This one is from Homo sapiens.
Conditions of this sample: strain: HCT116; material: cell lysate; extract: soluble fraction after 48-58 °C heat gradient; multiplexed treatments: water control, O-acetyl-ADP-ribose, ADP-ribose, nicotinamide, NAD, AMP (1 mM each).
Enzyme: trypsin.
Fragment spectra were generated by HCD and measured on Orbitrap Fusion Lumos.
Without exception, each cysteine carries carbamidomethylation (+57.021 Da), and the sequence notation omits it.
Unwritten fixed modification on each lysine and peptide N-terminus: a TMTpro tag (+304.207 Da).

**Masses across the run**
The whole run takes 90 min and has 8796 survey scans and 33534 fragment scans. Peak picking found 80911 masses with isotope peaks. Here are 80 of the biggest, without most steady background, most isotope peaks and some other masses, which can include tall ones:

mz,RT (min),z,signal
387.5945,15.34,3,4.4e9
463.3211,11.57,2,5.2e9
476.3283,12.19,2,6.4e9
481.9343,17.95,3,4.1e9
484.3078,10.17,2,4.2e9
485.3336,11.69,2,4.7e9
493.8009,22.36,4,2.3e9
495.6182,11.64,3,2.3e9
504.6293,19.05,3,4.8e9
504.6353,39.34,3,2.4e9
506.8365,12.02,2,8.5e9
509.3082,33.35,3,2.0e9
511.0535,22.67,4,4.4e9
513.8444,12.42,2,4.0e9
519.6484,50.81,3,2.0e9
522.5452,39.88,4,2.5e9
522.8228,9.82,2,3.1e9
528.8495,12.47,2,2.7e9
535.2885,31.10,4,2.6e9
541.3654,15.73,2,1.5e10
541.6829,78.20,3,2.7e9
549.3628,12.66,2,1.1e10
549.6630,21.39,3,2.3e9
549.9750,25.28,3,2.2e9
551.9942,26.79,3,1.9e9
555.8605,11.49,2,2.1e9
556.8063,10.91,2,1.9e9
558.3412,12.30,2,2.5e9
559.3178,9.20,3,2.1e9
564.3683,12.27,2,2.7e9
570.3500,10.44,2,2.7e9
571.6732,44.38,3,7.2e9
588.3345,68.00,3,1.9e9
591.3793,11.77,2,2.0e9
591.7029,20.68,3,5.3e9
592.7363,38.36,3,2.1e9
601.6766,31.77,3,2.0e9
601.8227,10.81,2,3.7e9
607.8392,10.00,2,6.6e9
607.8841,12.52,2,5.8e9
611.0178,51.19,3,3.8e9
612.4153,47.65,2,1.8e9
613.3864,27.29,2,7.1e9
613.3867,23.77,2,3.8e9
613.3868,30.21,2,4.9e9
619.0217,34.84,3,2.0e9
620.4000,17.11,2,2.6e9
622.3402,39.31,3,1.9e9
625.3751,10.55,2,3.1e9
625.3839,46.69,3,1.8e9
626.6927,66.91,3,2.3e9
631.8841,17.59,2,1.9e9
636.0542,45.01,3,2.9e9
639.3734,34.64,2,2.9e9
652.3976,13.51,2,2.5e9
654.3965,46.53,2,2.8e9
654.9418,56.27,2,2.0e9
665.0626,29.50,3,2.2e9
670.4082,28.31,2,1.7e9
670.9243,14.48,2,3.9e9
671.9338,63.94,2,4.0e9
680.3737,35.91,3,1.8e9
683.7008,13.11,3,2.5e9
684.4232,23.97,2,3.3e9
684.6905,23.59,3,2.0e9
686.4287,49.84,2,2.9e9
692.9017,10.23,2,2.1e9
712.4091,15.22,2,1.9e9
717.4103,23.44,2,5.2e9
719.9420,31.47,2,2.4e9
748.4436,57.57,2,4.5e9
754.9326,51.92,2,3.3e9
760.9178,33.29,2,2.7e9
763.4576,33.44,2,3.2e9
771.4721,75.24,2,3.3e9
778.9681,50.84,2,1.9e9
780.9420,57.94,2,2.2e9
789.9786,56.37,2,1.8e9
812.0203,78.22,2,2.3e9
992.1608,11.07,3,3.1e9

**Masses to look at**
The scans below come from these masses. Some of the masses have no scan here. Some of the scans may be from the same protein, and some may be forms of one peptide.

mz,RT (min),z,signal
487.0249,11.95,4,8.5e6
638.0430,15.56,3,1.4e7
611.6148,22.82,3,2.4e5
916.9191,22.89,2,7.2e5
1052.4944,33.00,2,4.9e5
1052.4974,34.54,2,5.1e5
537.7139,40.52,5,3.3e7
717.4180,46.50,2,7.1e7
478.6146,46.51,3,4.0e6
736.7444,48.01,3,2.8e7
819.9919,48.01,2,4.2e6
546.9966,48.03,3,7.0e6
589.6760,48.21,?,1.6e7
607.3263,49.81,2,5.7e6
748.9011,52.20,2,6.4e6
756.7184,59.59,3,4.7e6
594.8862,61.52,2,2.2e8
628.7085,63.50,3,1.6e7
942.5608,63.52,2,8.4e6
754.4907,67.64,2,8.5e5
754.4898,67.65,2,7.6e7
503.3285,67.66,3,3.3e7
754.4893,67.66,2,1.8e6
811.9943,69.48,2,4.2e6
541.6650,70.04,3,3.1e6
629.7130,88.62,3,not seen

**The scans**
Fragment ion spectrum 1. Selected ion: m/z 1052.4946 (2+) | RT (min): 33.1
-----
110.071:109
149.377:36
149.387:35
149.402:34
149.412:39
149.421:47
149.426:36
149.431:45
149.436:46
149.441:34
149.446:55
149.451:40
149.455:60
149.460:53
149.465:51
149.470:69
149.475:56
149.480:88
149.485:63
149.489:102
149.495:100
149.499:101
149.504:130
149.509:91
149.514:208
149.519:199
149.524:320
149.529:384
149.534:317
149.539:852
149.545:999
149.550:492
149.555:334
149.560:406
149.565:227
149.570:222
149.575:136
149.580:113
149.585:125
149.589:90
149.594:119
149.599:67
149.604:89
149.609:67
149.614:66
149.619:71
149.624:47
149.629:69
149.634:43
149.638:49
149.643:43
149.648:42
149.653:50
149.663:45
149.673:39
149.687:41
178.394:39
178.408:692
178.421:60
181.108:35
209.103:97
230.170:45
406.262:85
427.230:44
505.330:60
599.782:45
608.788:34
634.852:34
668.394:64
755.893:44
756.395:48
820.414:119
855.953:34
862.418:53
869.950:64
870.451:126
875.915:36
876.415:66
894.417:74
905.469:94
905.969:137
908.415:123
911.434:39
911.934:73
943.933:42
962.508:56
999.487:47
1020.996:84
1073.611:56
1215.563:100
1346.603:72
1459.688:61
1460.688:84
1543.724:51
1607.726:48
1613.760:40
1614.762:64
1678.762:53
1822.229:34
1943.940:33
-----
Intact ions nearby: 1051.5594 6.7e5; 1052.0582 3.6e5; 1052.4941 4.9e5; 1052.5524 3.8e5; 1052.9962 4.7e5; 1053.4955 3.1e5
Matched peaks: 427.230: y4, 406.262: b1 +T, 505.330: b2 +V, 668.394: b3 +Y, 999.487: b7, 1215.563: b9 +SE, 1346.603: b10 +M, 1459.688: b11 +L, 1613.760: b13-CH4SO, 110.071: imm. H, 1460.688: b11 M+1, 1614.762: b13-CH4SO M+1
Top candidate: TVYGGGCSEMLM[Oxidation]AHAVT, 55%

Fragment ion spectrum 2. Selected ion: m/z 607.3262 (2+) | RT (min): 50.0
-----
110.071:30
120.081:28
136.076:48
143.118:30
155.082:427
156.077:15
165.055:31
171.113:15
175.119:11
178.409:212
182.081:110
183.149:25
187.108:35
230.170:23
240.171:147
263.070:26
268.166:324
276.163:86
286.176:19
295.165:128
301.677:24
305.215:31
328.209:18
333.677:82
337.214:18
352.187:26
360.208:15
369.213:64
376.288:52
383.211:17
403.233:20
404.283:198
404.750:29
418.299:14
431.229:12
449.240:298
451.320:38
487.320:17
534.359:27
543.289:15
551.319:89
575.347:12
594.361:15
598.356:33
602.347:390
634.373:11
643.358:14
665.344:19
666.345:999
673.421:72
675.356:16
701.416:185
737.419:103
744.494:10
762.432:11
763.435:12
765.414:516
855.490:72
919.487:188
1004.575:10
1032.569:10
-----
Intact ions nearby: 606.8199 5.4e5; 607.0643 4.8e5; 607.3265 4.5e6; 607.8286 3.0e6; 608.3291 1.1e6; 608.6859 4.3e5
Matched peaks: 182.081: y1 +Y, 295.165: y2 +L, 352.187: y3 +G, 449.240: y4 +P, 404.283: b1 +V, 551.319: b2 +M[Oxidation], 666.345: b3 +D, 765.414: b4 +V, 919.487: b6 +PG, 1032.569: b7 +L, 431.229: y4-H2O, 487.320: b2-CH4SO, 602.347: b3-CH4SO, 701.416: b4-CH4SO, 855.490: b6-CH4SO, 376.288: a1, 737.419: a4, 1004.575: a7, 143.118: GL-CO internal, 155.082: PG internal, 171.113: GL internal, 263.070: M[Oxidation]D internal, 268.166: PGL internal, 136.076: imm. Y, 305.215: whole tag
Top candidate: VM[Oxidation]DVPGLY, 99%

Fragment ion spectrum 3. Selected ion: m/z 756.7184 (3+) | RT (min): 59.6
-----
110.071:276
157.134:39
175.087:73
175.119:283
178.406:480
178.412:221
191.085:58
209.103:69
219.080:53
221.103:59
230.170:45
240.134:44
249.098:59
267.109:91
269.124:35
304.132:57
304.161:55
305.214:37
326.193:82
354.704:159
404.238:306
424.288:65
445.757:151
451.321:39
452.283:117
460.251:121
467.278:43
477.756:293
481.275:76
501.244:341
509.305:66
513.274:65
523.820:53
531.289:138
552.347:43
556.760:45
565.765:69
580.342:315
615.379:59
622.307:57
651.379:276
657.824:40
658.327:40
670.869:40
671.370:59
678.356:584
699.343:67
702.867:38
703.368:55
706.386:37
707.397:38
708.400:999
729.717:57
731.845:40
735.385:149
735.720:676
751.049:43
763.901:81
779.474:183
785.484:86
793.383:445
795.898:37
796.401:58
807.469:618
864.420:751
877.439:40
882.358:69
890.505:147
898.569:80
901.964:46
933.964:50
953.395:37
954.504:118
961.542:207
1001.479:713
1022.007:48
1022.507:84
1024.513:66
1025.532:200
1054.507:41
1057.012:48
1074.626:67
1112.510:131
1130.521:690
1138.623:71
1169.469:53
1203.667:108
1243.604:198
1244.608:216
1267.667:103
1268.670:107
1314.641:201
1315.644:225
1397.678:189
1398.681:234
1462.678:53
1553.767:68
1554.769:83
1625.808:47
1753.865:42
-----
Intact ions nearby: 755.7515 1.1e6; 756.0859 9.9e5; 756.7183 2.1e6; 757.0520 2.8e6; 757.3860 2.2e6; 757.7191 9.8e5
Matched peaks: 175.119: y1 +R, 304.161: y2 +E, 460.251: y4 +GV, 531.289: y5 +A, 678.356: y6 +F, 793.383: y7 +D, 864.420: y8 +A, 1001.479: y9 +H, 501.244: y9^2, 1130.521: y10 +E, 565.765: y10^2, 1243.604: y11 +I, 622.307: y11^2, 1314.641: y12 +A, 657.824: y12^2, 452.283: b1 +F, 509.305: b2 +G, 580.342: b3 +A, 651.379: b4 +A, 708.400: b5 +G, 807.469: b6 +V, 954.504: b7 +M[Oxidation], 1025.532: b8 +A, 1138.623: b9 +I, 1267.667: b10 +E, 702.867: b11^2 +H, 795.898: b13^2 +AD, 513.274: y5-H2O, 1112.510: y10-H2O, 556.760: y10-H2O^2, 1397.678: y13-CH4SO, 1553.767: y15-CH4SO, 890.505: b7-CH4SO, 961.542: b8-CH4SO, 1074.626: b9-CH4SO, 1203.667: b10-CH4SO, 424.288: a1, 552.347: a3, 779.474: a6, 735.385: precursor-CH4SO^3, 751.049: precursor-NH3^3, 191.085: M[Oxidation]A-CO internal, 209.103: HA internal, 219.080: M[Oxidation]A internal, 249.098: EH-H2O internal, 267.109: EH internal, 304.132: GVM[Oxidation] internal, 110.071: imm. H, 305.214: whole tag, 658.327: y12^2 M+1, 703.368: b11^2 M+1, 796.401: b13^2 M+1, 1244.608: y11 M+1, 1268.670: b10 M+1, 1315.644: y12 M+1, 1398.681: y13-CH4SO M+1, 1554.769: y15-CH4SO M+1
Top candidate: FGAAGVM[Oxidation]AIEHADFAGVER, 99%

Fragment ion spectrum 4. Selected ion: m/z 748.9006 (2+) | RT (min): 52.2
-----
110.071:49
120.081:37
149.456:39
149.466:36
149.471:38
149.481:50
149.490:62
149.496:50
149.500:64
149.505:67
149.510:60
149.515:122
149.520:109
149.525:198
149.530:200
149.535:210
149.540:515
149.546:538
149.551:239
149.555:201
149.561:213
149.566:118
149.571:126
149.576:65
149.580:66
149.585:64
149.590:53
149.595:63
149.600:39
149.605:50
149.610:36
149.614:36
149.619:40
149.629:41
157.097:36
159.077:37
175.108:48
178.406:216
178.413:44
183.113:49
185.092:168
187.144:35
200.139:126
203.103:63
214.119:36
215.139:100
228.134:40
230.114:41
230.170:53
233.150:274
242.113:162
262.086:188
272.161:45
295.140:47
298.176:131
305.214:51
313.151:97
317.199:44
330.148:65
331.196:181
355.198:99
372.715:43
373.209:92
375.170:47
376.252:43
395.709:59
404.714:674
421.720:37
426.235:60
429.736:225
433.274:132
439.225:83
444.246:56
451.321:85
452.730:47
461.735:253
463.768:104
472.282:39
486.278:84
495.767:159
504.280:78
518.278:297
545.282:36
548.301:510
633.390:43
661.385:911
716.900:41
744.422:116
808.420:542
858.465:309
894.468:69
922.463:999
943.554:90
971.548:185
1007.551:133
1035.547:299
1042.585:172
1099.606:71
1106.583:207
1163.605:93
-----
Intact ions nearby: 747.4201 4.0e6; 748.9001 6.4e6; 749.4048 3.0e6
Matched peaks: 233.150: y2 +TL, 433.274: b1 +Q, 548.301: b2 +D, 661.385: b3 +L, 808.420: b4 +M[Oxidation], 922.463: b5 +N, 1035.547: b6 +I, 1106.583: b7 +A, 1163.605: b8 +G, 215.139: y2-H2O, 373.209: y4-H2O, 444.246: y5-H2O, 744.422: b4-CH4SO, 858.465: b5-CH4SO, 971.548: b6-CH4SO, 1042.585: b7-CH4SO, 1099.606: b8-CH4SO, 633.390: a3, 894.468: a5, 1007.551: a6, 716.900: precursor-CH4SO^2, 230.114: AGT internal, 375.170: LM[Oxidation]N internal, 305.214: whole tag
Top candidate: QDLM[Oxidation]NIAGTTL, 99%

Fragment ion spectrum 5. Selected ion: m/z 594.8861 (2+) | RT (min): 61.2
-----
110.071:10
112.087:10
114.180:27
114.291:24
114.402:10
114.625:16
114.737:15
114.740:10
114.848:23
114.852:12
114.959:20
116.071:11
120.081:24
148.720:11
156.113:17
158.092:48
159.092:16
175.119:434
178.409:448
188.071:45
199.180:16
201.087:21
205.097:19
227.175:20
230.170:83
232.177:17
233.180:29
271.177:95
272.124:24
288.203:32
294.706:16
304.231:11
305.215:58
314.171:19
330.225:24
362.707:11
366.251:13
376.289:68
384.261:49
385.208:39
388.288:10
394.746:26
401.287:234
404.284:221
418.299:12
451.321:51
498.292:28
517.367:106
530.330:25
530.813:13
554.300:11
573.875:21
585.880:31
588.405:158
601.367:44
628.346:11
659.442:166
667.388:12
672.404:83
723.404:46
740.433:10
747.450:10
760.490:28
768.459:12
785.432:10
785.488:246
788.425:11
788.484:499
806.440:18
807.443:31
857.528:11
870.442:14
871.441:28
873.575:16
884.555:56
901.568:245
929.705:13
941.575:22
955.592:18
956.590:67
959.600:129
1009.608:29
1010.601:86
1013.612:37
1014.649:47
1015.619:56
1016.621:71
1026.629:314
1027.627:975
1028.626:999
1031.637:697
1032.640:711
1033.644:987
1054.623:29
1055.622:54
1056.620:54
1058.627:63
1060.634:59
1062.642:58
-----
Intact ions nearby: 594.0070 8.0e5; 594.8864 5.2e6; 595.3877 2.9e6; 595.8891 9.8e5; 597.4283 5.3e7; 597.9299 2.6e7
Matched peaks: 175.119: y1 +R, 288.203: y2 +L, 401.287: y3 +L, 530.330: y4 +E, 601.367: y5 +A, 672.404: y6 +A, 785.488: y7 +L, 404.284: b1 +V, 517.367: b2 +L, 588.405: b3 +A, 659.442: b4 +A, 788.484: b5 +E, 901.568: b6 +L, 1014.649: b7 +L, 158.092: y1-NH3, 271.177: y2-NH3, 384.261: y3-NH3, 768.459: y7-NH3, 376.289: a1, 760.490: a5, 873.575: a6, 585.880: precursor-H2O^2, 272.124: AAE internal, 314.171: AEL internal, 385.208: LAAE internal, 112.087: imm. R-NH3, 305.215: whole tag
Top candidate: VLAAELLR, 99%

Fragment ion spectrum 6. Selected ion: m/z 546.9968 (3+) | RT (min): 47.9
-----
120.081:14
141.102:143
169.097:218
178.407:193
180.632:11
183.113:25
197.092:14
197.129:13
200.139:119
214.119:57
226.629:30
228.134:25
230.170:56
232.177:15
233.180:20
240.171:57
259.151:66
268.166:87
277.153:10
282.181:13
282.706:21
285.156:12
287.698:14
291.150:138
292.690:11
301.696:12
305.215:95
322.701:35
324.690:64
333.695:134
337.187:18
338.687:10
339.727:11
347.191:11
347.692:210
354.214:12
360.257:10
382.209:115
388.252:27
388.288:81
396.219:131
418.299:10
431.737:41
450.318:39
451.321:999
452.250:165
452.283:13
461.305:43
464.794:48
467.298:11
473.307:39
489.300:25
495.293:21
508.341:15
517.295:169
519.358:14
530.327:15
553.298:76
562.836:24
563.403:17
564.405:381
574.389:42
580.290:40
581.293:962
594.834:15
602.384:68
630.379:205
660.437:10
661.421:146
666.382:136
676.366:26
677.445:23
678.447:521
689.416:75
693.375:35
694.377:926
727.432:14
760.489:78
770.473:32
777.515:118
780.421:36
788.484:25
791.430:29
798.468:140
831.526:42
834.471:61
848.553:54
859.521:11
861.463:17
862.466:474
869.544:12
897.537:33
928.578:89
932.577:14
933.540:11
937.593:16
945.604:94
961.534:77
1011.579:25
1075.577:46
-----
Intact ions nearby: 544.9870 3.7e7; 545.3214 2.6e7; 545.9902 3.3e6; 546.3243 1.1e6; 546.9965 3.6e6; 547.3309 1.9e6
Matched peaks: 451.321: y1 +K, 564.405: y2 +L, 282.706: y2^2, 678.447: y3 +N, 339.727: y3^2, 777.515: y4 +V, 848.553: y5 +A, 945.604: y6 +P, 473.307: y6^2, 452.250: b1 +M[Oxidation], 581.293: b2 +E, 694.377: b3 +L, 791.430: b4 +P, 862.466: b5 +A, 961.534: b6 +V, 1075.577: b7 +N, 660.437: y3-H2O, 661.421: y3-NH3, 760.489: y4-NH3, 831.526: y5-NH3, 928.578: y6-NH3, 464.794: y6-NH3^2, 517.295: b2-CH4SO, 630.379: b3-CH4SO, 676.366: b3-H2O, 727.432: b4-CH4SO, 798.468: b5-CH4SO, 897.537: b6-CH4SO, 1011.579: b7-CH4SO, 553.298: a2, 666.382: a3, 834.471: a5, 933.540: a6, 141.102: PA-CO internal, 169.097: PA internal, 200.139: NL-CO internal, 214.119: VN internal, 228.134: NL internal, 268.166: PAV internal, 282.181: LPA internal, 285.156: AVN internal, 382.209: PAVN internal, 495.293: PAVNL internal, 305.215: whole tag
Top candidate: M[Oxidation]ELPAVNLK, 99%

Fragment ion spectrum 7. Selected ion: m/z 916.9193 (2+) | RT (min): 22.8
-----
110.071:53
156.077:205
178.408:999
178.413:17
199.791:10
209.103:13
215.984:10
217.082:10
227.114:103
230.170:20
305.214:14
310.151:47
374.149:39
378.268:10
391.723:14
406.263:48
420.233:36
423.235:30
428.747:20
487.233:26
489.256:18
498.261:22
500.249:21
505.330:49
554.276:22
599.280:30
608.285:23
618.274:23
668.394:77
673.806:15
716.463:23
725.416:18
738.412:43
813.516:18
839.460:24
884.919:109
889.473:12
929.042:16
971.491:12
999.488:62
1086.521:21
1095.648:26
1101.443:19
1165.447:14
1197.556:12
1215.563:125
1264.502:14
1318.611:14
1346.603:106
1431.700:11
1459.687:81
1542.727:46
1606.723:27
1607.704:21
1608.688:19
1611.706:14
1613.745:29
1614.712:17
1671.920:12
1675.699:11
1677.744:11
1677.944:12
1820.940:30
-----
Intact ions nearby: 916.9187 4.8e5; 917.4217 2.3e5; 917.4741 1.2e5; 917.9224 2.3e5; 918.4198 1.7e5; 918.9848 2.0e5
Matched peaks: 156.077: y1 +H, 227.114: y2 +A, 374.149: y3 +M[Oxidation], 487.233: y4 +L, 618.274: y5 +M, 1165.447: y11, 406.263: b1 +T, 505.330: b2 +V, 668.394: b3 +Y, 725.416: b4 +G, 839.460: b6 +GG, 999.488: b7 +C, 1086.521: b8 +S, 1215.563: b9 +E, 1346.603: b10 +M, 1459.687: b11 +L, 1606.723: b12 +M[Oxidation], 209.103: y2-H2O, 310.151: y3-CH4SO, 423.235: y4-CH4SO, 554.276: y5-CH4SO, 1101.443: y11-CH4SO, 1264.502: y12-CH4SO, 1197.556: b9-H2O, 1542.727: b12-CH4SO, 378.268: a1, 971.491: a7, 1318.611: a10, 1431.700: a11, 884.919: precursor-CH4SO^2, 110.071: imm. H, 305.214: whole tag
Top candidate: TVYGGGCSEMLM[Oxidation]AH, 99%

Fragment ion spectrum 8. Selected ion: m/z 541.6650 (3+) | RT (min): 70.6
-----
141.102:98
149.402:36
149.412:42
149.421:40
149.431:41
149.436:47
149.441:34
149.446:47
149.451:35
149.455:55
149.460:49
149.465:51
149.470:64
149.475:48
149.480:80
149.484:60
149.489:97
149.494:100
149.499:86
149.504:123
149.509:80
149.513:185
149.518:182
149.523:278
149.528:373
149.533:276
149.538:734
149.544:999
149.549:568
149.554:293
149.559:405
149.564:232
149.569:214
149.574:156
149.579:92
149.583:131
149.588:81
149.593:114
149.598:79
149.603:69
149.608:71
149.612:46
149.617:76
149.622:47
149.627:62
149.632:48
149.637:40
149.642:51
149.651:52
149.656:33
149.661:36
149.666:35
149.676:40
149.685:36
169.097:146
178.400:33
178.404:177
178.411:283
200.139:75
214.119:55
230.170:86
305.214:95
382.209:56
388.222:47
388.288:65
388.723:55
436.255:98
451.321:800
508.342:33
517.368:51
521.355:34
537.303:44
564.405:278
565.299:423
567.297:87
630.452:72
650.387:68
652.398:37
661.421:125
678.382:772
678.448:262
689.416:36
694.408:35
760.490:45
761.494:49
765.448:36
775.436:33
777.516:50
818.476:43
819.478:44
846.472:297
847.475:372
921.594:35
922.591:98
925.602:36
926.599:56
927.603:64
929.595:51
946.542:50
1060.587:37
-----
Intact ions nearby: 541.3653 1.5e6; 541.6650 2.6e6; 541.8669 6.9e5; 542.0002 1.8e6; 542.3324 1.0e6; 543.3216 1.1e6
Against scan 6, the neutral mass is about 16.00 Da lighter. The peaks in common include scan 6's y1, y2, y3 and y4. Shifted by that mass: scan 6's b1 to 436.255, b2 to 565.299, b3 to 678.382, b4 to 775.436, b5 to 846.472.
Matched peaks: 451.321: y1 +K, 564.405: y2 +L, 678.448: y3 +N, 777.516: y4 +V, 436.255: b1 +M, 565.299: b2 +E, 678.382: b3 +L, 775.436: b4 +P, 846.472: b5 +A, 661.421: y3-NH3, 760.490: y4-NH3, 537.303: a2, 650.387: a3, 818.476: a5, 382.209: PAVN internal, 305.214: whole tag, 819.478: a5 M+1
Top candidate: MELPAVNLK, 99%

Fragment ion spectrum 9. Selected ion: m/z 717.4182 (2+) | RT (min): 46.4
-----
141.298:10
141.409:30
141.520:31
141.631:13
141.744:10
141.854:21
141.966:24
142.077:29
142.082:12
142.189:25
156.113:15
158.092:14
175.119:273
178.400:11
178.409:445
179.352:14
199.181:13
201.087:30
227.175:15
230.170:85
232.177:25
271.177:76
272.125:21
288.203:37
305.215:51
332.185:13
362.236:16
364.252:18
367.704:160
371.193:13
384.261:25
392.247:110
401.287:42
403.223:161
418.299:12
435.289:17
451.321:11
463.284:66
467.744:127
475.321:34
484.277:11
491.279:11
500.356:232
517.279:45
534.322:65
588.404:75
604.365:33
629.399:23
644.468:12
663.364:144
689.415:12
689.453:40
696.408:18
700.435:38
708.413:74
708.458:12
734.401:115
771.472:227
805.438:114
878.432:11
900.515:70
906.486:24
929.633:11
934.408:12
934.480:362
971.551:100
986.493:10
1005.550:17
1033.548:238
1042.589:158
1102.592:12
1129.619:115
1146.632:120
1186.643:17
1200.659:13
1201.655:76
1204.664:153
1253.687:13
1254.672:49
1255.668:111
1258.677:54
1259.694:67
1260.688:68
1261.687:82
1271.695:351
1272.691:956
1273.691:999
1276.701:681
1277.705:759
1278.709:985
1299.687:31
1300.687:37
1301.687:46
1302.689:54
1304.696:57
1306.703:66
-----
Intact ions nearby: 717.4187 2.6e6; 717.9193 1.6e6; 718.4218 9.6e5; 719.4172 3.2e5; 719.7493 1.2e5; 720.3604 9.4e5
Matched peaks: 175.119: y1 +R, 288.203: y2 +L, 401.287: y3 +I, 500.356: y4 +V, 629.399: y5 +E, 700.435: y6 +A, 771.472: y7 +A, 900.515: y8 +E, 971.551: y9 +A, 1042.589: y10 +A, 392.247: b1 +S, 463.284: b2 +A, 534.322: b3 +A, 663.364: b4 +E, 734.401: b5 +A, 805.438: b6 +A, 934.480: b7 +E, 1033.548: b8 +V, 1146.632: b9 +I, 158.092: y1-NH3, 271.177: y2-NH3, 384.261: y3-NH3, 364.252: a1, 435.289: a2, 906.486: a7, 1005.550: a8, 708.413: precursor-H2O^2, 272.125: AAE internal, 371.193: AAEV internal, 305.215: whole tag
Top candidate: SAAEAAEVILR, 99%

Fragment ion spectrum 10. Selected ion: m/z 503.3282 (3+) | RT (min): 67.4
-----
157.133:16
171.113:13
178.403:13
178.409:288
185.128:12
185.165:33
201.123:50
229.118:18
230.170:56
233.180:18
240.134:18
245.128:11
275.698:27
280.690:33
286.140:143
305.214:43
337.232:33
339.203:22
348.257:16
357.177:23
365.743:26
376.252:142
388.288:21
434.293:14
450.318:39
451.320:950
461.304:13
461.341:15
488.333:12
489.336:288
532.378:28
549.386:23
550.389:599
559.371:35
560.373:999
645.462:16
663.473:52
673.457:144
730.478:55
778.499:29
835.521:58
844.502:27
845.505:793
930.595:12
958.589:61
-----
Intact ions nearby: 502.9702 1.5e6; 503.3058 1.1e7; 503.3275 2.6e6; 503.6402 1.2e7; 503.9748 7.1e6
Matched peaks: 451.320: y1 +K, 550.389: y2 +V, 275.698: y2^2, 663.473: y3 +L, 778.499: y4 +D, 835.521: y5 +G, 376.252: b1 +A, 489.336: b2 +I, 560.373: b3 +A, 673.457: b4 +I, 730.478: b5 +G, 845.505: b6 +D, 958.589: b7 +L, 434.293: y1-NH3, 645.462: y3-H2O, 930.595: y6-H2O, 348.257: a1, 461.341: a2, 532.378: a3, 157.133: IA-CO internal, 171.113: IG internal, 185.128: IA internal, 201.123: DL-CO internal, 229.118: DL internal, 286.140: IGD internal, 357.177: AIGD internal, 305.214: whole tag
Top candidate: AIAIGDLVK, 99%

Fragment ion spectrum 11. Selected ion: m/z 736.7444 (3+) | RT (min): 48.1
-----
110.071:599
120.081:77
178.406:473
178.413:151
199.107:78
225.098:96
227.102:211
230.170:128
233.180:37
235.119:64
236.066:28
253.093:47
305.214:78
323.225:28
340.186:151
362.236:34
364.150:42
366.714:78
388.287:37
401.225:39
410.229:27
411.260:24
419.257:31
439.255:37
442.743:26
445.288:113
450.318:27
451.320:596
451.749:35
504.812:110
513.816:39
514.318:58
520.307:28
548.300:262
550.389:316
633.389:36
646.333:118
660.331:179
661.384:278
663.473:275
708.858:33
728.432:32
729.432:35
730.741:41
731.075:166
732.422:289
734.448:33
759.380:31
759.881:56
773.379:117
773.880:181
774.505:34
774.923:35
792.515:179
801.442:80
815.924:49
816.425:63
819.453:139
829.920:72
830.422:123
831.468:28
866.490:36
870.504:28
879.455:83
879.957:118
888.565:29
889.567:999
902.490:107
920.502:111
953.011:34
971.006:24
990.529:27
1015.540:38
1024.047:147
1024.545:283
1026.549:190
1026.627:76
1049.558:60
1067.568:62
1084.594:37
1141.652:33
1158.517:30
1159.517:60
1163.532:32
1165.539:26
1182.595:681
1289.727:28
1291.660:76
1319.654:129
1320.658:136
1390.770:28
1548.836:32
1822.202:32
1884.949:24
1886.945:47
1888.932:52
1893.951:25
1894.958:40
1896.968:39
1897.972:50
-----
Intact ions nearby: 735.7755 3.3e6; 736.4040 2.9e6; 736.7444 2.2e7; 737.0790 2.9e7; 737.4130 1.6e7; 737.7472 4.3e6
Matched peaks: 451.320: y1 +K, 550.389: y2 +V, 663.473: y3 +L, 792.515: y4 +E, 889.567: y5 +P, 445.288: y5^2, 1026.627: y6 +H, 513.816: y6^2, 1141.652: y7 +D, 362.236: b1 +G, 419.257: b2 +G, 548.300: b3 +E, 661.384: b4 +I, 732.422: b5 +A, 819.453: b6 +S, 920.502: b7 +T, 1067.568: b8 +F, 1182.595: b9 +D, 1319.654: b10 +H, 660.331: b10^2, 708.858: b11^2 +P, 773.379: b12^2 +E, 829.920: b13^2 +L, 879.455: b14^2 +V, 774.505: y4-H2O, 504.812: y6-H2O^2, 801.442: b6-H2O, 902.490: b7-H2O, 1049.558: b8-H2O, 520.307: a3, 633.389: a4, 1291.660: a10, 730.741: precursor-H2O^3, 731.075: precursor-NH3^3, 199.107: PE-CO internal, 225.098: DH-CO internal, 227.102: PE internal, 235.119: HP internal, 253.093: DH internal, 340.186: PEL internal, 364.150: TFD internal, 439.255: PELV internal, 110.071: imm. H, 120.081: imm. F, 305.214: whole tag, 773.880: b12^2 M+1, 830.422: b13^2 M+1, 879.957: b14^2 M+1, 1320.658: b10 M+1
Top candidate: GGEIASTFDHPELVK, 99%

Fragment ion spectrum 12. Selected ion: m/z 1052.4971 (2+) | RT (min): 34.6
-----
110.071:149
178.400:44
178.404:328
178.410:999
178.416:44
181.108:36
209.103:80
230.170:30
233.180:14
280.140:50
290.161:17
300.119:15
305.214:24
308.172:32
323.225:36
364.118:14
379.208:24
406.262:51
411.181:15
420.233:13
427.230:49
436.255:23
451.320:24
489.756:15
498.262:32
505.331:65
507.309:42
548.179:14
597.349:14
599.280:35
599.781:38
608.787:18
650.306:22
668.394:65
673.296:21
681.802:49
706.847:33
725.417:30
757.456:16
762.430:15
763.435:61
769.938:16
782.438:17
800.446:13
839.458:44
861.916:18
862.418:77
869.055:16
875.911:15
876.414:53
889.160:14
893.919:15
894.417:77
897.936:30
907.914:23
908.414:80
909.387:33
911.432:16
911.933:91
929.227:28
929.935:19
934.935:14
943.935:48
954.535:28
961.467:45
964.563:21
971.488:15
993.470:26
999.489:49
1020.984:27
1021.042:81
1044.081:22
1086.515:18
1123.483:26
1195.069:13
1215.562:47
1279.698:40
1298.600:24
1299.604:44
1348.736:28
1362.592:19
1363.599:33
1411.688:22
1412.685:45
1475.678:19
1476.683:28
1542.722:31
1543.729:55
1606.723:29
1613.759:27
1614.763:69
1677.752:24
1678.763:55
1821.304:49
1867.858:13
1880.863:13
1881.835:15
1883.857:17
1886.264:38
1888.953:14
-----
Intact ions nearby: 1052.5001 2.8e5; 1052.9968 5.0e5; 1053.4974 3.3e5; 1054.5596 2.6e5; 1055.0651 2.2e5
Against scan 7, this peptide measures about 271.16 Da heavier. The peaks in common include scan 7's b2, b3, b4, b6, b7, b8, b9 and b12. Moved by the same mass: scan 7's y1 to 427.230 (y4 here), y2 to 498.262 (y5 here).
Matched peaks: 427.230: y4, 498.262: y5 +A, 406.262: b1 +T, 505.331: b2 +V, 668.394: b3 +Y, 725.417: b4 +G, 782.438: b5 +G, 839.458: b6 +G, 999.489: b7 +C, 1086.515: b8 +S, 1215.562: b9 +E, 1362.592: b10 +M[Oxidation], 1475.678: b11 +L, 1606.723: b12 +M, 1677.752: b13 +A, 907.914: b14^2 +H, 1298.600: b10-CH4SO, 1411.688: b11-CH4SO, 1542.722: b12-CH4SO, 1613.759: b13-CH4SO, 1867.858: b15-H2O, 971.488: a7, 110.071: imm. H, 305.214: whole tag, 1476.683: b11 M+1, 1543.729: b12-CH4SO M+1
Top candidate: TVYGGGCSEM[Oxidation]LMAHAVT, 99%

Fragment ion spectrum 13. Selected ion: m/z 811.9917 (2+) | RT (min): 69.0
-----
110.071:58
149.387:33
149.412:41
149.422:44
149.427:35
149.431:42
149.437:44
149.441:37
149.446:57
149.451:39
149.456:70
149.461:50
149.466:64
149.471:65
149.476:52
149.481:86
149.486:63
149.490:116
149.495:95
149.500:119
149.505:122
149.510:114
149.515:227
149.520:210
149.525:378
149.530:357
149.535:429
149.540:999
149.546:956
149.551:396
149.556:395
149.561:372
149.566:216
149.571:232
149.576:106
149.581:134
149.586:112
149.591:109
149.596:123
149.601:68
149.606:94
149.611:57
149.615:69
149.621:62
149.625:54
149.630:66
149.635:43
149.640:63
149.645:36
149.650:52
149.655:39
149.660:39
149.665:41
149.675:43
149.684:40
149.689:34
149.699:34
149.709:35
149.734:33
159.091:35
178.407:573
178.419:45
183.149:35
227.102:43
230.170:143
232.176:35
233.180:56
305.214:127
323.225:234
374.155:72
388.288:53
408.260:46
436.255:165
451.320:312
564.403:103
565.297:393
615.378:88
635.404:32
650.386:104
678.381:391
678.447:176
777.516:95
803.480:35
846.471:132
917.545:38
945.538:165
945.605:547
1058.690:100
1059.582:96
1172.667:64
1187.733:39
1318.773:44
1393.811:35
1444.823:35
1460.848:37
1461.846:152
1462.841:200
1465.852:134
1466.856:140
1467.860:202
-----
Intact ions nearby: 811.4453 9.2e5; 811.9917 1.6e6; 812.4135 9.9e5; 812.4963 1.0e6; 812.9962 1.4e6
The same neutral mass as scan 8, in a different charge state, but 2 min earlier. Recurring here: that scan's b1, b2, b3, b5, y1, y2, y3 and y4.
Matched peaks: 451.320: y1 +K, 564.403: y2 +L, 678.447: y3 +N, 777.516: y4 +V, 945.605: y6 +PA, 1058.690: y7 +L, 1187.733: y8 +E, 436.255: b1 +M, 565.297: b2 +E, 678.381: b3 +L, 846.471: b5 +PA, 945.538: b6 +V, 1059.582: b7 +N, 1172.667: b8 +L, 408.260: a1, 650.386: a3, 917.545: a6, 803.480: precursor-NH3^2, 305.214: whole tag
Top candidate: MELPAVNLK, 99%

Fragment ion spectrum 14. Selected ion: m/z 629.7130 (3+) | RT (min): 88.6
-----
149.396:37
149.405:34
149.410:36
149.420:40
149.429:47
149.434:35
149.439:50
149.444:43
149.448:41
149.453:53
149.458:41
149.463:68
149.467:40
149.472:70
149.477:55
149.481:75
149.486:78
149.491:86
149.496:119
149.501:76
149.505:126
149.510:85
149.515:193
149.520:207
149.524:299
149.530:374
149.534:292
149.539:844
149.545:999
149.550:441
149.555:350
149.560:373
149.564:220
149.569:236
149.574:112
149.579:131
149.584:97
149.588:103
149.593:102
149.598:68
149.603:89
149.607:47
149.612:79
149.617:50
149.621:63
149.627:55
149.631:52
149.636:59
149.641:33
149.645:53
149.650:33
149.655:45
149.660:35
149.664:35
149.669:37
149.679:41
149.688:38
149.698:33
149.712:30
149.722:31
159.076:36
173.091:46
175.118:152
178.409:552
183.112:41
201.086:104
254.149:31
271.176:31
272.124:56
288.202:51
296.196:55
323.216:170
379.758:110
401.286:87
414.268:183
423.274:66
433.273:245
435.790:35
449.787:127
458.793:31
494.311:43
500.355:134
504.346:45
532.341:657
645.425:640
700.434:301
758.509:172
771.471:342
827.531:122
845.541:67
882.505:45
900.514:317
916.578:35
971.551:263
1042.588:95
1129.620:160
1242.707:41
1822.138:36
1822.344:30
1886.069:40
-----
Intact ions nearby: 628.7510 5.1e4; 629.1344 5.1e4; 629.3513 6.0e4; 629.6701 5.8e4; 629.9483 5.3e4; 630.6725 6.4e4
Against scan 9, the neutral mass is about 453.30 Da heavier. Recurring here: scan 9's y2, y3, y4, y6, y7, y8, y9 and y10. Moved by the same mass: scan 9's b1 to 845.541 (b5 here), b2 to 916.578 (b6 here).
Matched peaks: 175.118: y1 +R, 288.202: y2 +L, 401.286: y3 +I, 500.355: y4 +V, 700.434: y6 +AE, 771.471: y7 +A, 900.514: y8 +E, 971.551: y9 +A, 1042.588: y10 +A, 1129.620: y11 +S, 1242.707: y12 +L, 433.273: b1 +Q, 532.341: b2 +V, 645.425: b3 +L, 758.509: b4 +L, 845.541: b5 +S, 916.578: b6 +A, 271.176: y2-NH3, 882.505: y8-H2O, 827.531: b5-H2O, 504.346: a2, 272.124: AAE internal
Top candidate: QVLLSAAEAAEVILR, 99%

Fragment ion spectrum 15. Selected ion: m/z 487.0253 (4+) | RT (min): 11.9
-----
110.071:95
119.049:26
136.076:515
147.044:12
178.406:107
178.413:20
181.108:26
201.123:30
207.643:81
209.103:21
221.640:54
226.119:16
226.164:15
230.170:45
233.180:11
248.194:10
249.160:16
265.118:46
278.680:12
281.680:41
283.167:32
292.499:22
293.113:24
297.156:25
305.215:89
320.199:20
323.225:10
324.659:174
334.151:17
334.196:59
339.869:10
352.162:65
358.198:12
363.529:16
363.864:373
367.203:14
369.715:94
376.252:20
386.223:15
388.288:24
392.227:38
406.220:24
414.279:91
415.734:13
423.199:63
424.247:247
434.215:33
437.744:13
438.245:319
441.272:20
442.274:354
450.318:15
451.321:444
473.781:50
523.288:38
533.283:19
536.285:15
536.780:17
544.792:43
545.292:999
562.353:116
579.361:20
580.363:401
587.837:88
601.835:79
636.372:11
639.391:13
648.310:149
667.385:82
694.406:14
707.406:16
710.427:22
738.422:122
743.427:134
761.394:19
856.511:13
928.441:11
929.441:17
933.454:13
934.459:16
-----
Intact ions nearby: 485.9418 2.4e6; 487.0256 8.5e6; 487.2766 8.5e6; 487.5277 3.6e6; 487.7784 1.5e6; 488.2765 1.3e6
Matched peaks: 451.321: y1 +K, 226.164: y1^2, 580.363: y2 +E, 743.427: y3 +Y, 856.511: y4 +I, 442.274: b1 +H, 221.640: b1^2, 667.385: b3 +PQ, 334.196: b3^2, 738.422: b4 +A, 369.715: b4^2, 438.245: b5^2 +H, 292.499: b5^3, 545.292: b7^2 +VD, 363.864: b7^3, 601.835: b8^2 +I, 562.353: y2-H2O, 281.680: y2-H2O^2, 536.285: b7-H2O^2, 536.780: b7-NH3^2, 414.279: a1, 639.391: a3, 710.427: a4, 181.108: AH-CO internal, 209.103: AH internal, 226.119: PQ internal, 265.118: YE-CO internal, 293.113: YE internal, 297.156: PQA internal, 352.162: HVD internal, 423.199: AHVD internal, 434.215: PQAH internal, 533.283: PQAHV internal, 648.310: PQAHVD internal, 110.071: imm. H, 136.076: imm. Y, 305.215: whole tag
Top candidate: HPQAHVDIYEK, 99%

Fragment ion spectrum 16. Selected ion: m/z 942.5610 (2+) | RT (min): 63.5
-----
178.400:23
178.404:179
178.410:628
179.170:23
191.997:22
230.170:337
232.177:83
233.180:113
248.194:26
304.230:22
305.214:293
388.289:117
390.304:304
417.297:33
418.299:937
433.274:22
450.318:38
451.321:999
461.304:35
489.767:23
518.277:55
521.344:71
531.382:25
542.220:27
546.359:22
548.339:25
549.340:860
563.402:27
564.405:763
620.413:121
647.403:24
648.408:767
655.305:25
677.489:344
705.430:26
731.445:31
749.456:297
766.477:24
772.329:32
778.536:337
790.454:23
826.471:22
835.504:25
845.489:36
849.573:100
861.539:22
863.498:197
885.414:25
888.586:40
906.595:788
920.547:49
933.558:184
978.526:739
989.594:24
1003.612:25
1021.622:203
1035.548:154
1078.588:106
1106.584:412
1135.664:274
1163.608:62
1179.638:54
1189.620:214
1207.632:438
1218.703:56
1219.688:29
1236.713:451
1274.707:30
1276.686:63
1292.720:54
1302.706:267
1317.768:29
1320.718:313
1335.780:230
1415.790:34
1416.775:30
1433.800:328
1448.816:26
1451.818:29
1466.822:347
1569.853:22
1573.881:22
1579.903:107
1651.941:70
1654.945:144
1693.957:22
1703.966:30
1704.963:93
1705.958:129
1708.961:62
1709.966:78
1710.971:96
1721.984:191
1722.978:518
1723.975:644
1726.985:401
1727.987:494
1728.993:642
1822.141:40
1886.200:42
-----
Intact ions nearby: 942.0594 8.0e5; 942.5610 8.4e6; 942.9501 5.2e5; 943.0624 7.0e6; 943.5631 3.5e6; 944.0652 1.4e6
Matched peaks: 451.321: y1 +K, 564.405: y2 +L, 677.489: y3 +I, 778.536: y4 +T, 849.573: y5 +A, 906.595: y6 +G, 1021.622: y7 +D, 1135.664: y8 +N, 1236.713: y9 +T, 1335.780: y10 +V, 1466.822: y11 +M, 418.299: b1 +L, 549.340: b2 +M, 648.408: b3 +V, 749.456: b4 +T, 863.498: b5 +N, 978.526: b6 +D, 1035.548: b7 +G, 1106.584: b8 +A, 1207.632: b9 +T, 1320.718: b10 +I, 1433.800: b11 +L, 888.586: y6-H2O, 1003.612: y7-H2O, 1218.703: y9-H2O, 1219.688: y9-NH3, 1317.768: y10-H2O, 1448.816: y11-H2O, 731.445: b4-H2O, 845.489: b5-H2O, 1189.620: b9-H2O, 1302.706: b10-H2O, 1415.790: b11-H2O, 1416.775: b11-NH3, 390.304: a1, 521.344: a2, 620.413: a3, 835.504: a5, 1078.588: a8, 1179.638: a9, 1292.720: a10, 933.558: precursor-H2O^2, 305.214: whole tag
Top candidate: LMVTNDGATILK, 99%

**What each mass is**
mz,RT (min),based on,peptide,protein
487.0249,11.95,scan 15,HPQAHVDIYEK,FDXR
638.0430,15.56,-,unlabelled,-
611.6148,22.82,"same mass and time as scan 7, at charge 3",TVYGGGCSEMLM[Oxidation]AH,CCT2
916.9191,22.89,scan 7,TVYGGGCSEMLM[Oxidation]AH,CCT2
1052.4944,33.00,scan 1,TVYGGGCSEMLM[Oxidation]AHAVT (uncertain),"CCT2, if the peptide is right"
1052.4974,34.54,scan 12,TVYGGGCSEM[Oxidation]LMAHAVT,CCT2
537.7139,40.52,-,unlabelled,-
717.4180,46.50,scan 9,SAAEAAEVILR,CCT2
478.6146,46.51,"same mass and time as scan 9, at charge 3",SAAEAAEVILR,CCT2
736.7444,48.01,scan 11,GGEIASTFDHPELVK,CCT2
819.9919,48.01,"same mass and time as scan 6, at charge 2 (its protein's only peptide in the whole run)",M[Oxidation]ELPAVNLK,AGTRAP (rests on one peptide)
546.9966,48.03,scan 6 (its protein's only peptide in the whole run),M[Oxidation]ELPAVNLK,AGTRAP (rests on one peptide)
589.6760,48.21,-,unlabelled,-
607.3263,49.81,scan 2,VM[Oxidation]DVPGLY,FDXR
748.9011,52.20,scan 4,QDLM[Oxidation]NIAGTTL,CCT2
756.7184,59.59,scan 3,FGAAGVM[Oxidation]AIEHADFAGVER,CCT2
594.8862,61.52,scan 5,VLAAELLR,CCT2
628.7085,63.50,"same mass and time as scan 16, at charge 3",LMVTNDGATILK,CCT2
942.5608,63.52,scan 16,LMVTNDGATILK,CCT2
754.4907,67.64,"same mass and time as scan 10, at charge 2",AIAIGDLVK,CCT2
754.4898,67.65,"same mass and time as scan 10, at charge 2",AIAIGDLVK,CCT2
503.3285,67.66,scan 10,AIAIGDLVK,CCT2
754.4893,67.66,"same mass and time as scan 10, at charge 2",AIAIGDLVK,CCT2
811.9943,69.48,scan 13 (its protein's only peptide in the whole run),MELPAVNLK,AGTRAP (rests on one peptide)
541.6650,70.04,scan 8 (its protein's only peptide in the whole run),MELPAVNLK,AGTRAP (rests on one peptide)
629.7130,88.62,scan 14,QVLLSAAEAAEVILR,CCT2

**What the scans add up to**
- Scans 2 and 15: 2 peptides of NADPH:adrenodoxin oxidoreductase, mitochondrial (FDXR, P22570). These scans cover residues 60-70 and 387-394 of its 491 residues.
- Scans 3, 4, 5, 7, 9, 10, 11, 12, 14 and 16: 10 peptides of T-complex protein 1 subunit beta (CCT2, P78371). These scans cover residues 32-40, 61-72, 104-111, 157-167, 304-322, 328-342, 406-422 and 502-516 of its 535 residues. Scan 1 may belong here too.